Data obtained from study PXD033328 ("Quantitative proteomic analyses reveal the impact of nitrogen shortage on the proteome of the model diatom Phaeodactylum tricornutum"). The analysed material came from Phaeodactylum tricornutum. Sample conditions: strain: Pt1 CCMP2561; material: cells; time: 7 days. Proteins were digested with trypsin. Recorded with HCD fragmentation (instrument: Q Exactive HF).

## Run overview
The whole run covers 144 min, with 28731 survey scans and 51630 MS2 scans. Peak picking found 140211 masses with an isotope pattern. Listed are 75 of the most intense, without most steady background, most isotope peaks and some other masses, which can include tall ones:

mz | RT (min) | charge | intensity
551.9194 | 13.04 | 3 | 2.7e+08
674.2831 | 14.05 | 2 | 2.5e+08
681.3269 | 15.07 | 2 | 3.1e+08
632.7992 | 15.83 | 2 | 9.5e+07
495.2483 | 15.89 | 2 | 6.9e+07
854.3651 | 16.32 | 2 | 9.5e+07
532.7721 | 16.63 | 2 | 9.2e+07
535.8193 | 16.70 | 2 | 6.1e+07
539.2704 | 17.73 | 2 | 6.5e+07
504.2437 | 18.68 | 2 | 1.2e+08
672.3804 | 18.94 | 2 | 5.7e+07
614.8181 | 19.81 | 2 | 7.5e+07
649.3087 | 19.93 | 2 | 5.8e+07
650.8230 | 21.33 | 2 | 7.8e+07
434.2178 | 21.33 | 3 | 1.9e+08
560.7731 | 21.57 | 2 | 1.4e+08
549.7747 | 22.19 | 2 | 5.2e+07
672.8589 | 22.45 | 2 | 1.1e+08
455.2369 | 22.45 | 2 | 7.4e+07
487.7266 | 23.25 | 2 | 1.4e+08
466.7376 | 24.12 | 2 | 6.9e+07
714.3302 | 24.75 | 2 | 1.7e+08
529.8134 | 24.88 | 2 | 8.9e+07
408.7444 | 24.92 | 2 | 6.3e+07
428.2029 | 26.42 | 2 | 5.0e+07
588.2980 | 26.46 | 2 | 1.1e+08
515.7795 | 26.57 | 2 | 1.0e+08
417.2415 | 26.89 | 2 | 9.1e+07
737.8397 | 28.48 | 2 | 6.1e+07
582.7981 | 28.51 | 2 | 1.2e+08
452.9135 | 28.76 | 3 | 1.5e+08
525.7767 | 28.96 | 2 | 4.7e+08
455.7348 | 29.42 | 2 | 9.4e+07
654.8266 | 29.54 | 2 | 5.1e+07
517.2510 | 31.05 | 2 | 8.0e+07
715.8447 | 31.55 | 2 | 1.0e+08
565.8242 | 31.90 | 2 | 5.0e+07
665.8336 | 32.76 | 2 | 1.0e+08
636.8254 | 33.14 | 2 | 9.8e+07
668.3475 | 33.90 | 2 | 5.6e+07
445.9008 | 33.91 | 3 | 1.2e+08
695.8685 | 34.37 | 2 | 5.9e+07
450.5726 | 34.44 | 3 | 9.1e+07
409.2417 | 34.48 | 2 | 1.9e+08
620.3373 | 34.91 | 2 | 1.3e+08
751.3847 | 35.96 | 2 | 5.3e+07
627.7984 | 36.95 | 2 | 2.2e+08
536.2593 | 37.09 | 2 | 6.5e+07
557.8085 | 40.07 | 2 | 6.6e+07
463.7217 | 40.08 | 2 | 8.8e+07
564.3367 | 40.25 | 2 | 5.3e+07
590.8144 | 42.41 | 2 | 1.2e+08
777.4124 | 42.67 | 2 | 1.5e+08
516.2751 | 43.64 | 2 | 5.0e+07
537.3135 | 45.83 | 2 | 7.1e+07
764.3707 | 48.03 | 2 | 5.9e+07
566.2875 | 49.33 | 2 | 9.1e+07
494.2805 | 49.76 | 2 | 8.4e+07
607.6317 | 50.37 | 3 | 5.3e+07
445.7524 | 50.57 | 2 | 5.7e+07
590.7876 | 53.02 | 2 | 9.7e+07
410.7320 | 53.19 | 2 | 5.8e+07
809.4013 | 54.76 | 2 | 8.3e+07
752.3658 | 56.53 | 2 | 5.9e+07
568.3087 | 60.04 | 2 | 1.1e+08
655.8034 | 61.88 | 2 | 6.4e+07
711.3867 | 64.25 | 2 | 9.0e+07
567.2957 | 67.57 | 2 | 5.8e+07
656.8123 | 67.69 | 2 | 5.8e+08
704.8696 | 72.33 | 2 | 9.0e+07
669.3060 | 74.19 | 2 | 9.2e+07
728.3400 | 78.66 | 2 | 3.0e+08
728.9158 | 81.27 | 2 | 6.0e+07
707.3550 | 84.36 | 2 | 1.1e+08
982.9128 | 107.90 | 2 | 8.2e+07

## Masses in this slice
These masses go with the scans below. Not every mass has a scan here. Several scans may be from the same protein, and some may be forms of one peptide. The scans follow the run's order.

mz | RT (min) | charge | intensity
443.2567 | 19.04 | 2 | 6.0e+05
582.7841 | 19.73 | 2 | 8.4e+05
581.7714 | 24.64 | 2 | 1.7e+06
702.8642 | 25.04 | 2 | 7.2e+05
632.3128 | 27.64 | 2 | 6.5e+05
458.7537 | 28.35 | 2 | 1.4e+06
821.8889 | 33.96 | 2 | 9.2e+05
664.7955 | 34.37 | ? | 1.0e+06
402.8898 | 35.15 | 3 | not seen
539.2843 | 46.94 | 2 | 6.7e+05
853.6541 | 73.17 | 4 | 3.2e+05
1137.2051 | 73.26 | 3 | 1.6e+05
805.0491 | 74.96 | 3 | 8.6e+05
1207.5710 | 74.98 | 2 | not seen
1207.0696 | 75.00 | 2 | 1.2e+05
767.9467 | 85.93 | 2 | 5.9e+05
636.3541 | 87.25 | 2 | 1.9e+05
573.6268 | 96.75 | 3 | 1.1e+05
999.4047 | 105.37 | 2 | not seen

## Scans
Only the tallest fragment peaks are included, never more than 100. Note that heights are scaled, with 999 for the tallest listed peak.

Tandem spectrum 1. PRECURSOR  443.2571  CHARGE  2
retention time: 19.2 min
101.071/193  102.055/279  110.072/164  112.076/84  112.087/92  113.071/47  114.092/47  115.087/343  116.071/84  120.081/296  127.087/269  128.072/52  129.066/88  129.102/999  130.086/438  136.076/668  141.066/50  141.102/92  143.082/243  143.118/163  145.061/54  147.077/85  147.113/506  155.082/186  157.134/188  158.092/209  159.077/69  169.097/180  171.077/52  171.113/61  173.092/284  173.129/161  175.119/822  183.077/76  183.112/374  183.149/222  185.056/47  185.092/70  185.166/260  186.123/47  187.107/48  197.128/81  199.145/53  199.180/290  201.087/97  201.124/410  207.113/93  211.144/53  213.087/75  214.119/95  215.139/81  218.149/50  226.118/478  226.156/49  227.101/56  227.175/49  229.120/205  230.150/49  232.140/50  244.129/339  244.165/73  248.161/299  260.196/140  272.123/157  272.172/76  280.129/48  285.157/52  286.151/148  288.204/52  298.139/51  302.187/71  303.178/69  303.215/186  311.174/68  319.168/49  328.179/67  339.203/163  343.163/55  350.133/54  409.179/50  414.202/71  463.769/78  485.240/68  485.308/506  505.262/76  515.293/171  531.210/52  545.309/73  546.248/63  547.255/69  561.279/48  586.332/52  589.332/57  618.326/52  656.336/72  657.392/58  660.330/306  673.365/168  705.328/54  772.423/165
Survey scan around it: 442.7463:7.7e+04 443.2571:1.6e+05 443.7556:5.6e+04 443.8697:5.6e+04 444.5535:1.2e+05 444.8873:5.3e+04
Interpreted peaks: 147.113 = y1 | 260.196 = y2 | 485.308 = y4 | 657.392 = y6 | 772.423 = y7 | 229.120 = b2 | 129.102 = y1-H2O | 130.086 = y1-NH3 | 201.124 = a2 | 101.071 = Imm-Q
Best candidate: IDTAPQLK (80%)

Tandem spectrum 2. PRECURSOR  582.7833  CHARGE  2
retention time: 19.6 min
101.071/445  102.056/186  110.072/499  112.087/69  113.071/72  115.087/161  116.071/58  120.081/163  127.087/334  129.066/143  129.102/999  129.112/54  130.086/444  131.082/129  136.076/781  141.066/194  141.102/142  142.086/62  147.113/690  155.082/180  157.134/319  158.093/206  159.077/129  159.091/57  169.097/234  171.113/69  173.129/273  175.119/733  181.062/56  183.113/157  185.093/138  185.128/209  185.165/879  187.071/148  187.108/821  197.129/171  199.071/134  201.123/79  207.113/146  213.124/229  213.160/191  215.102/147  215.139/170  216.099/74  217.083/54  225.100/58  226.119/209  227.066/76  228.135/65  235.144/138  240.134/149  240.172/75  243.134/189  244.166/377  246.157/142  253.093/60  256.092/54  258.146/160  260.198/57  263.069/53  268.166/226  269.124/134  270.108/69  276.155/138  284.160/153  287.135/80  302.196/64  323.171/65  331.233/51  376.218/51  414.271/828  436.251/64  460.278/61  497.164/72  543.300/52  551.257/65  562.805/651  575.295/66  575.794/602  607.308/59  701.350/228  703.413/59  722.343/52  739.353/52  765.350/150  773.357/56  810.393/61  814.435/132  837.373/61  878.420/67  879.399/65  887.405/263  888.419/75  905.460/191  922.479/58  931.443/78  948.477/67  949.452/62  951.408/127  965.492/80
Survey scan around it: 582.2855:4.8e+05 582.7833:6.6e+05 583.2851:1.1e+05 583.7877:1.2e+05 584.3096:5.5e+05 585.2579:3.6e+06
Interpreted peaks: 147.113 = y1 | 260.198 = y2 | 331.233 = y3 | 765.350 = y7 | 159.077 = b2 | 287.135 = b3 | 129.102 = y1-H2O | 130.086 = y1-NH3 | 701.350 = y7-CH4SO | 814.435 = y8-CH4SO | 141.066 = b2-H2O | 269.124 = b3-H2O | 270.108 = b3-NH3 | 131.082 = a2 | 101.071 = Imm-Q
Best candidate: ASQLGDM(+15.99)DALK (90%)

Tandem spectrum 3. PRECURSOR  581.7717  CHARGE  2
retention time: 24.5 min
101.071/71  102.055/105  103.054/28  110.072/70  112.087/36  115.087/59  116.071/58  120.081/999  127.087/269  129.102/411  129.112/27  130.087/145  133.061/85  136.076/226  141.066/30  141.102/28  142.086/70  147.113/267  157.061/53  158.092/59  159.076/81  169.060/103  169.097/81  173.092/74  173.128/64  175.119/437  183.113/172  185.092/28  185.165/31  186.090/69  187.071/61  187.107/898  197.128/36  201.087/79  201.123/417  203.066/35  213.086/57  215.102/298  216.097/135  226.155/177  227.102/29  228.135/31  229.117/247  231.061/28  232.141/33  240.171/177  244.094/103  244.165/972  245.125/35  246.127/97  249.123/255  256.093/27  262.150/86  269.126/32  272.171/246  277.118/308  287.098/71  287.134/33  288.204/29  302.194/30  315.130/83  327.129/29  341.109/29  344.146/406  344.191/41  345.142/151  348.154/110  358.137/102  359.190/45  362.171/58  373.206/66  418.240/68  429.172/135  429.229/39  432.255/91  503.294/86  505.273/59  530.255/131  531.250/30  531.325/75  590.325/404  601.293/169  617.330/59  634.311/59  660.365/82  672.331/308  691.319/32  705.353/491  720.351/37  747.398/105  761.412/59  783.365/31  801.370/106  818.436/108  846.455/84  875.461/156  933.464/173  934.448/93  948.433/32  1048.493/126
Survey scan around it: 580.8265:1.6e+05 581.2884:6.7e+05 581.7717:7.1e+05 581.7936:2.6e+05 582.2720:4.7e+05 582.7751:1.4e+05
Interpreted peaks: 147.113 = y1 | 244.165 = y2 | 359.190 = y3 | 530.255 = y5 | 601.293 = y6 | 672.331 = y7 | 801.370 = y8 | 948.433 = y9 | 215.102 = b2 | 362.171 = b3 | 129.102 = y1-H2O | 130.087 = y1-NH3 | 226.155 = y2-H2O | 783.365 = y8-H2O | 187.107 = a2 | 287.098 = internal GND | 327.129 = internal NDP | 348.154 = internal FEA | 358.137 = internal AGND | 102.055 = Imm-E | 120.081 = Imm-F
Best candidate: DVFEAAGNDPK (99%)

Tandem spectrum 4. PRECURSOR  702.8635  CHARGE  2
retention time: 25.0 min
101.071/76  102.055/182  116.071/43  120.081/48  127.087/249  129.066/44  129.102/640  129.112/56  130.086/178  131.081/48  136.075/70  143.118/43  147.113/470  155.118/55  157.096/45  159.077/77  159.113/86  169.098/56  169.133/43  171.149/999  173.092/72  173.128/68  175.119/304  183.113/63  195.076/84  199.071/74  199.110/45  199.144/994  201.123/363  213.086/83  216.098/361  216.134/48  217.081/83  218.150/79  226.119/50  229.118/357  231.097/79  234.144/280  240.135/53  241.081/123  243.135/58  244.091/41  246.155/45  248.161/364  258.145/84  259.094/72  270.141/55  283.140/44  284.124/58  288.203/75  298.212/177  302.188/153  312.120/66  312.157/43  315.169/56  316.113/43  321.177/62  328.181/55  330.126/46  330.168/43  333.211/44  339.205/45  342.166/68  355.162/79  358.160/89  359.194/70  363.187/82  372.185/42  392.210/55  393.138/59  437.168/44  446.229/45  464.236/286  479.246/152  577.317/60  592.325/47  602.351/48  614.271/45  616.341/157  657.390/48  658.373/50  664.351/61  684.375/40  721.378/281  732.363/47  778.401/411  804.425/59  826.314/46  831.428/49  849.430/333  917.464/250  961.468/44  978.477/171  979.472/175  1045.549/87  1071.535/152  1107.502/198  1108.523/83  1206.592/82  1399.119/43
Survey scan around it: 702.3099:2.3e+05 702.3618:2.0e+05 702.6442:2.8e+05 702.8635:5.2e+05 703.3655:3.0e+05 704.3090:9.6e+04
Interpreted peaks: 147.113 = y1 | 248.161 = y2 | 363.187 = y3 | 464.236 = y4 | 577.317 = y5 | 664.351 = y6 | 721.378 = y7 | 778.401 = y8 | 849.430 = y9 | 978.477 = y10 | 1107.502 = y11 | 1206.592 = y12 | 199.144 = b2 | 298.212 = b3 | 129.102 = y1-H2O | 130.086 = y1-NH3 | 446.229 = y4-H2O | 831.428 = y9-H2O | 171.149 = a2 | 101.071 = internal AG-CO | 129.066 = internal AG | 173.128 = internal SI-CO | 183.113 = internal SI-H2O | 199.071 = internal TD-H2O | 201.123 = internal SI | 217.081 = internal TD | 229.118 = internal VE | 231.097 = internal EE-CO | 240.135 = internal GSI-H2O | 241.081 = internal EE-H2O | 258.145 = internal GSI | 259.094 = internal EE | 312.157 = internal ITD-H2O | 315.169 = internal GGSI | 330.168 = internal ITD | 358.160 = internal VEE | 359.194 = internal GSIT | 102.055 = Imm-E | 979.472 = y10 M+1
Best candidate: VVVEEAGGSITDTK (99%)

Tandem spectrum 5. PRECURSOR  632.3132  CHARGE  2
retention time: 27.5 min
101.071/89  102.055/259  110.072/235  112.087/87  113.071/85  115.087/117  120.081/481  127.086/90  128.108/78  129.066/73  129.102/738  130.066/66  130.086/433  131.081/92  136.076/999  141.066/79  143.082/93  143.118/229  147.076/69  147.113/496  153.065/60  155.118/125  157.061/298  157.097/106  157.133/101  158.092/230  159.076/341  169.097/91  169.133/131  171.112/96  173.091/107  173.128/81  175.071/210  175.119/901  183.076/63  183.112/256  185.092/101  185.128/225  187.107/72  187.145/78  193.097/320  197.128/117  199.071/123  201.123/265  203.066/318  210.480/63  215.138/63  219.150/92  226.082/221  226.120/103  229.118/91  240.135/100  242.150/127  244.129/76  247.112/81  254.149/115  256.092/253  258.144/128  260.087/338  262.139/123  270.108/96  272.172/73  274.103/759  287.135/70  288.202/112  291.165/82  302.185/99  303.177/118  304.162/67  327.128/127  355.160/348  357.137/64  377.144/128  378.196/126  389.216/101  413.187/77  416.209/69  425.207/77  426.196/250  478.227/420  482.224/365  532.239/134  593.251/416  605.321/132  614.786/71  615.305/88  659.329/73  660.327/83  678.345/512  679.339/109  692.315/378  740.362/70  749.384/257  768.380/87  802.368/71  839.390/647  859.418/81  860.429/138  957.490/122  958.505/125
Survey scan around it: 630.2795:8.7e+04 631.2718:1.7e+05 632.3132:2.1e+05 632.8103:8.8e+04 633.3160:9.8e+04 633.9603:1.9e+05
Interpreted peaks: 147.113 = y1 | 262.139 = y2 | 425.207 = y3 | 482.224 = y4 | 678.345 = y6 | 749.384 = y7 | 159.076 = b2 | 274.103 = b3 | 129.102 = y1-H2O | 130.086 = y1-NH3 | 244.129 = y2-H2O | 141.066 = b2-H2O | 256.092 = b3-H2O | 131.081 = a2 | 254.149 = internal PVG | 532.239 = internal PVGYD | 101.071 = Imm-Q | 136.076 = Imm-Y
Best candidate: TGDLQAPVGYDK (99%)

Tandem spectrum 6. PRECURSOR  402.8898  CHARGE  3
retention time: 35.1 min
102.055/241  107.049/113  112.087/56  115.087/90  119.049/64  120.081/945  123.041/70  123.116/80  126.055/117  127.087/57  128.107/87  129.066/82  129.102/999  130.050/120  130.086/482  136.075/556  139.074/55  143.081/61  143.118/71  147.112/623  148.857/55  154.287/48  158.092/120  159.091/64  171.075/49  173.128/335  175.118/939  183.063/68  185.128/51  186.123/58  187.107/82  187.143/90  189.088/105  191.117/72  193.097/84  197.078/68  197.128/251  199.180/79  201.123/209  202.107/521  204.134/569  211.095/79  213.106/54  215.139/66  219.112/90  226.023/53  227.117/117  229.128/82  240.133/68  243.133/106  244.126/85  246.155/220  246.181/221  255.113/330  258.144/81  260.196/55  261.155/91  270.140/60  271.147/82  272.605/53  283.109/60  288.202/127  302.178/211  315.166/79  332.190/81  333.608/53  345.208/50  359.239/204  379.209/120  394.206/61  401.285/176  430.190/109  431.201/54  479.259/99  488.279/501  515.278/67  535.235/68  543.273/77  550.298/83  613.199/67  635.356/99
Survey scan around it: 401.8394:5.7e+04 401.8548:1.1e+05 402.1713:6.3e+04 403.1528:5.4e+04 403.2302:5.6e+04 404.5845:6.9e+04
Interpreted peaks: 147.112 = y1 | 261.155 = y2 | 332.190 = y3 | 479.259 = y4 | 240.133 = y4++ | 550.298 = y5 | 258.144 = b2 | 315.166 = b3 | 430.190 = b4 | 543.273 = b5 | 129.102 = y1-H2O | 130.086 = y1-NH3 | 244.126 = y2-NH3 | 515.278 = a5 | 102.055 = Imm-E | 120.081 = Imm-F
Best candidate: KEGDIIAFANK as its M+1 isotope (99%)

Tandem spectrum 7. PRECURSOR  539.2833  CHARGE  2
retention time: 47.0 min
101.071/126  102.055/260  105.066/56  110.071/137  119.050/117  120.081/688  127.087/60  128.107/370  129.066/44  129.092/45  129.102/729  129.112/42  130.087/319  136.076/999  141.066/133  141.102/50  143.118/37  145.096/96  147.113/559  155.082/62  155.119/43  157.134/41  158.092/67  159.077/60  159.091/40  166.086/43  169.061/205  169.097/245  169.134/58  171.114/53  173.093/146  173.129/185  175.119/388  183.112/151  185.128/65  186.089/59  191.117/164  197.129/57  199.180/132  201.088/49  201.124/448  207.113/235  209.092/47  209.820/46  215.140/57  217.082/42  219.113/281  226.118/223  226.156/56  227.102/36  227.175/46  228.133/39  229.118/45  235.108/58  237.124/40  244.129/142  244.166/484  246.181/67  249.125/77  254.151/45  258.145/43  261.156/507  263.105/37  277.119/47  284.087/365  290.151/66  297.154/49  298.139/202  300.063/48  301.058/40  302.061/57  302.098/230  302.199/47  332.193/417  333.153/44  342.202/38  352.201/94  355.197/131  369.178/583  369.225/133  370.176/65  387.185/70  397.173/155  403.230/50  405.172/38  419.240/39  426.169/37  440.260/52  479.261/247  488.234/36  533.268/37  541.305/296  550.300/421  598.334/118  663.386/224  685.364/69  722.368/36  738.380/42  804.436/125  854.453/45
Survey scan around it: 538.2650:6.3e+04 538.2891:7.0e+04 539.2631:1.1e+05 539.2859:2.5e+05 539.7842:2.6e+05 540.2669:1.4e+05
Interpreted peaks: 147.113 = y1 | 261.156 = y2 | 332.193 = y3 | 479.261 = y4 | 550.300 = y5 | 663.386 = y6 | 302.098 = b3 | 129.102 = y1-H2O | 130.087 = y1-NH3 | 244.129 = y2-NH3 | 533.268 = y5-NH3 | 169.061 = b2-H2O | 284.087 = b3-H2O | 397.173 = b4-H2O | 102.055 = a1 | 159.077 = a2 | 290.151 = internal AFA | 333.153 = internal FAN | 342.202 = internal DII | 120.081 = Imm-F
Best candidate: EGDIIAFANK (99%)

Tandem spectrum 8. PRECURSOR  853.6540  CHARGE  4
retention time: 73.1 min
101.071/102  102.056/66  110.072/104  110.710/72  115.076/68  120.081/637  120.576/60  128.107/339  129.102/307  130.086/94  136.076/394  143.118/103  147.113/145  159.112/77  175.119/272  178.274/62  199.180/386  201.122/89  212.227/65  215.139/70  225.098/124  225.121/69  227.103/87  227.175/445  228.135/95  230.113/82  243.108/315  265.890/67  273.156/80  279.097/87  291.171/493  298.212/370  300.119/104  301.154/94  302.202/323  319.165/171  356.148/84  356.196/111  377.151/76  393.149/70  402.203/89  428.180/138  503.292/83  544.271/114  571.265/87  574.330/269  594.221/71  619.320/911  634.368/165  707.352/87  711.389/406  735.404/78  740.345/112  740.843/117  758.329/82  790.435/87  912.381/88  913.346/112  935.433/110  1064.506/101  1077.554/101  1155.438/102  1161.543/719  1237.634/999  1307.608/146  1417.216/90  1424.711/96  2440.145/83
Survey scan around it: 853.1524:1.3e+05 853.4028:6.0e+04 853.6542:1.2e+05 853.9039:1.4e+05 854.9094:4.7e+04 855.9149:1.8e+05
Interpreted peaks: 175.119 = y1 | 503.292 = y4 | 574.330 = y5 | 711.389 = y6 | 356.196 = y6++ | 1237.634 = y11 | 619.320 = y11++ | 225.098 = b2 | 393.149 = b7++ | 913.346 = b9 | 300.119 = internal PDS | 428.180 = internal PSDQ | 101.071 = Imm-Q | 102.056 = Imm-E | 110.072 = Imm-H | 120.081 = Imm-F
Best candidate: SHPDSNM(+15.99)GALENDFLNQVSVPSDQVHAINTR as its M+3 isotope (75%); alternatively SHPDSNM(+15.99)GALEN(+0.98)DFLNQVSVPSDQVHAINTR as its M+2 isotope (5%)

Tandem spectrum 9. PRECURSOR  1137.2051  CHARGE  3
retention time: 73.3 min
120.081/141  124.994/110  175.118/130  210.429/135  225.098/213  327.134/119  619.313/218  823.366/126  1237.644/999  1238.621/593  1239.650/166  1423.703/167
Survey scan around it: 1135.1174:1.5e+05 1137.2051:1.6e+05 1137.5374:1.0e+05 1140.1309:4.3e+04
Interpreted peaks: 175.118 = y1 | 1237.644 = y11 | 619.313 = y11++ | 1423.703 = y13 | 225.098 = b2 | 120.081 = Imm-F
Best candidate: SHPDSNM(+15.99)GALENDFLNQVSVPSDQVHAINTR as its M+1 isotope (55%)

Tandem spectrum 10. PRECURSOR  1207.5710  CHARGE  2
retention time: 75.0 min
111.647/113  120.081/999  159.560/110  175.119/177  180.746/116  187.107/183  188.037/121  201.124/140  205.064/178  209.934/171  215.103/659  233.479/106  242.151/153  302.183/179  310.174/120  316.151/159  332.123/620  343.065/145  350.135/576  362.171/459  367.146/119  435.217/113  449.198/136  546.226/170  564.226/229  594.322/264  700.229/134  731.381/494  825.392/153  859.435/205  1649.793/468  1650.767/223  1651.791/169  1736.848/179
Interpreted peaks: 310.174 = y2 | 594.322 = y5 | 731.381 = y6 | 859.435 = y7 | 1649.793 = y15 | 825.392 = y15++ | 1736.848 = y16 | 215.103 = b2 | 362.171 = b3 | 449.198 = b4 | 564.226 = b5 | 546.226 = b5-H2O | 187.107 = a2 | 201.124 = internal IS | 316.151 = internal SDI | 332.123 = internal FSD-H2O | 350.135 = internal FSD | 120.081 = Imm-F
Best candidate: DVFSDISPADASYSVQHGNLYK as its M+1 isotope (90%)

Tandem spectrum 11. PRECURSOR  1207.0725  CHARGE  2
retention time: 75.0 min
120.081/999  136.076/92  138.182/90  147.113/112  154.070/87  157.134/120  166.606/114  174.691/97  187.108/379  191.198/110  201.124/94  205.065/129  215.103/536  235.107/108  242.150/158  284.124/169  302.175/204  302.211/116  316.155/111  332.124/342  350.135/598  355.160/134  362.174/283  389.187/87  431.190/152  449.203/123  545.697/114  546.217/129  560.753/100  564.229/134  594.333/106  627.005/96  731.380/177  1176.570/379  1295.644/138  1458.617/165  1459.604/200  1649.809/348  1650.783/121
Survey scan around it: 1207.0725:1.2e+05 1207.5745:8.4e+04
Interpreted peaks: 147.113 = y1 | 594.333 = y5 | 731.380 = y6 | 1295.644 = y11 | 1649.809 = y15 | 215.103 = b2 | 362.174 = b3 | 449.203 = b4 | 564.229 = b5 | 431.190 = b4-H2O | 546.217 = b5-H2O | 187.108 = a2 | 201.124 = internal IS | 235.107 = internal FS | 284.124 = internal PAD | 332.124 = internal FSD-H2O | 350.135 = internal FSD | 355.160 = internal PADA | 120.081 = Imm-F | 136.076 = Imm-Y
Best candidate: DVFSDISPADASYSVQHGNLYK (90%)

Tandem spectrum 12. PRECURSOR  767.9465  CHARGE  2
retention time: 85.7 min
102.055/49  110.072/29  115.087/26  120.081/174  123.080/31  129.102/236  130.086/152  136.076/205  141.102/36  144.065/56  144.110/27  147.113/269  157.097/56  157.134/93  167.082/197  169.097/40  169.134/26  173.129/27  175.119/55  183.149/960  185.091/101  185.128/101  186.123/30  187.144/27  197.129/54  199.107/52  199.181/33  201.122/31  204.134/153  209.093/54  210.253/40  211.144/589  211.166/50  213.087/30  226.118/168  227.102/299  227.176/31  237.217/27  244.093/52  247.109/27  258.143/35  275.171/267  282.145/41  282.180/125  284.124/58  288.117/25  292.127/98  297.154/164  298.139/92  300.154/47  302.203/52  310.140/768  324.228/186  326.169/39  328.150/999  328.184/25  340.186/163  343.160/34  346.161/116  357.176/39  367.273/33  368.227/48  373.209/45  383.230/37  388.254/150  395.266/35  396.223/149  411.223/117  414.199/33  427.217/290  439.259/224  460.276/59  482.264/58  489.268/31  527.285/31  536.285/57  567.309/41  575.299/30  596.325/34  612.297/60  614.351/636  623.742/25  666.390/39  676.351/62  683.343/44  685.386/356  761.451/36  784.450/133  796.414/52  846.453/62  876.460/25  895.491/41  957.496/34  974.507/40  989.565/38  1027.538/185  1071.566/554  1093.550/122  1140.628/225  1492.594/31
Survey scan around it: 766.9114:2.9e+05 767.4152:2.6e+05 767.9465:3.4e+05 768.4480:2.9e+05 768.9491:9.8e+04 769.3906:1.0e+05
Interpreted peaks: 147.113 = y1 | 204.134 = y2 | 275.171 = y3 | 388.254 = y4 | 614.351 = y6 | 685.386 = y7 | 784.450 = y8 | 1027.538 = y10 | 1140.628 = y11 | 185.128 = b2 | 282.180 = b3 | 395.266 = b4 | 129.102 = y1-H2O | 130.086 = y1-NH3 | 186.123 = y2-H2O | 258.143 = y3-NH3 | 895.491 = y9-NH3 | 157.134 = a2 | 298.139 = internal APE | 324.228 = internal PIL | 340.186 = internal PEI | 343.160 = internal DQV | 357.176 = internal LDQ | 396.223 = internal QVAP | 411.223 = internal APEI | 414.199 = internal DQVA | 567.309 = internal PILDQ | 102.055 = Imm-E
Best candidate: LAPILDQVAPEIAGK (99%)

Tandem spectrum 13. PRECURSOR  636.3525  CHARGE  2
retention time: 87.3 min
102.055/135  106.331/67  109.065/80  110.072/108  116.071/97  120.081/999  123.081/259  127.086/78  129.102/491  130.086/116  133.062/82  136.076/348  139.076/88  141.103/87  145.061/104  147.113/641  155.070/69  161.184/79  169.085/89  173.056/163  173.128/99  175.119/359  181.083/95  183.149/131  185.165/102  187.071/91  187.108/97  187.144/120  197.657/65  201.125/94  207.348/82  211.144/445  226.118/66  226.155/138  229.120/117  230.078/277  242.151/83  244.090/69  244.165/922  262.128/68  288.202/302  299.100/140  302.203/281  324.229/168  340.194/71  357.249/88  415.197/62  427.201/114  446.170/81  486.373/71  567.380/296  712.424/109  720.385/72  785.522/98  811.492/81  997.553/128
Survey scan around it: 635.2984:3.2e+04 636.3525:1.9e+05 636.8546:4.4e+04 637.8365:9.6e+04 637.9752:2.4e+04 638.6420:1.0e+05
Interpreted peaks: 147.113 = y1 | 244.165 = y2 | 357.249 = y3 | 567.380 = y5 | 173.056 = b2 | 230.078 = b3 | 129.102 = y1-H2O | 130.086 = y1-NH3 | 226.155 = y2-H2O | 299.100 = b4-H2O | 446.170 = b5-H2O | 145.061 = a2 | 324.229 = internal LPI | 120.081 = Imm-F
Best candidate: DGGSFQLPILPK (90%)

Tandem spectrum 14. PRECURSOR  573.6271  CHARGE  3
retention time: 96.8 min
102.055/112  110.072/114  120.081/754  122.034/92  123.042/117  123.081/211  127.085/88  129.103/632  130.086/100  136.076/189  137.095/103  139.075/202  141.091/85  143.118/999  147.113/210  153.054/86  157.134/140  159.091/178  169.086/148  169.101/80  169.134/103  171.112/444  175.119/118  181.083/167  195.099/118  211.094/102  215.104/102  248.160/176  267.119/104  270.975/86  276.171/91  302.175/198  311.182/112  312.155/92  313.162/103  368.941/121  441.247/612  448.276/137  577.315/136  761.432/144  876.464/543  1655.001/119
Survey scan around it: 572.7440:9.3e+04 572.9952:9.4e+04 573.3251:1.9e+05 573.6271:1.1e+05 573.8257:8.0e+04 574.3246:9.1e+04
Interpreted peaks: nothing assigned
Best candidate: no peptide assigned

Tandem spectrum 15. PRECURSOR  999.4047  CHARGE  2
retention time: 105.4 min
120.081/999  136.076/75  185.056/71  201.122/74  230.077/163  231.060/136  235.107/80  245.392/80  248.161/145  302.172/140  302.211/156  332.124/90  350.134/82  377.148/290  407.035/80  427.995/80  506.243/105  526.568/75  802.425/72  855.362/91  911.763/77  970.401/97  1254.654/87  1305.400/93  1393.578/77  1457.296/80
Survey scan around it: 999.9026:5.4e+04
Interpreted peaks: nothing assigned
Best candidate: unassigned

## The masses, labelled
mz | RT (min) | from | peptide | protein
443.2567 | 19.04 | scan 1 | IDTAPQLK (uncertain) | SPRY domain-containing protein (A0A8J9SGV7), if the peptide is right
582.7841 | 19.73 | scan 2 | ASQLGDM(+15.99)DALK | 3'(2'),5'-bisphosphate nucleotidase (B7FVR6)
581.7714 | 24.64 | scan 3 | DVFEAAGNDPK | 6-phosphogluconolactonase (A0A8J9SXQ6)
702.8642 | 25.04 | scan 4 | VVVEEAGGSITDTK | 3'(2'),5'-bisphosphate nucleotidase (B7FVR6)
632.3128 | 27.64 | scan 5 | TGDLQAPVGYDK | SPRY domain-containing protein (A0A8J9SGV7)
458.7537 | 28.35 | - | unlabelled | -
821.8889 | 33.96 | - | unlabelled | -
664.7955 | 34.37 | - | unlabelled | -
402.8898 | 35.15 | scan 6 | KEGDIIAFANK as its M+1 isotope | Thioredoxin domain-containing protein (A0A8J9WZI1)
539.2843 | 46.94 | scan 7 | EGDIIAFANK | Thioredoxin domain-containing protein (A0A8J9WZI1)
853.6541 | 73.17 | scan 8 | SHPDSNM(+15.99)GALENDFLNQVSVPSDQVHAINTR as its M+3 isotope (uncertain) | 6-phosphogluconolactonase (A0A8J9SXQ6)
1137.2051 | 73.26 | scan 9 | SHPDSNM(+15.99)GALENDFLNQVSVPSDQVHAINTR as its M+1 isotope (uncertain) | 6-phosphogluconolactonase (A0A8J9SXQ6), if the peptide is right
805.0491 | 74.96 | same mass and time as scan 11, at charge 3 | DVFSDISPADASYSVQHGNLYK | 6-phosphogluconolactonase (A0A8J9SXQ6)
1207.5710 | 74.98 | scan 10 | DVFSDISPADASYSVQHGNLYK as its M+1 isotope | 6-phosphogluconolactonase (A0A8J9SXQ6)
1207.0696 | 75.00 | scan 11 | DVFSDISPADASYSVQHGNLYK | 6-phosphogluconolactonase (A0A8J9SXQ6)
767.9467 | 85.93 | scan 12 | LAPILDQVAPEIAGK | Thioredoxin domain-containing protein (A0A8J9WZI1)
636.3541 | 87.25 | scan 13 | DGGSFQLPILPK | 3'(2'),5'-bisphosphate nucleotidase (B7FVR6)
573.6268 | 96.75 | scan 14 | unlabelled | -
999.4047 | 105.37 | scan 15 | unlabelled | -

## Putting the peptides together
- Scans 2, 4 and 13: 3 peptides of 3'(2'),5'-bisphosphate nucleotidase (PHATRDRAFT_41875, B7FVR6). These scans cover residues 70-80, 178-189 and 232-245 of its 302 residues.
- Scans 3, 8, 10 and 11: 3 peptides of 6-phosphogluconolactonase (PTTT1_LOCUS2588, A0A8J9SXQ6). These scans cover residues 56-66, 83-113 and 214-235 of its 276 residues. Scan 9 may belong here too.
- Scans 6, 7 and 12: 3 peptides of Thioredoxin domain-containing protein (PTTT1_LOCUS2460, A0A8J9WZI1). These scans cover residues 15-29 and 71-81 of its 93 residues.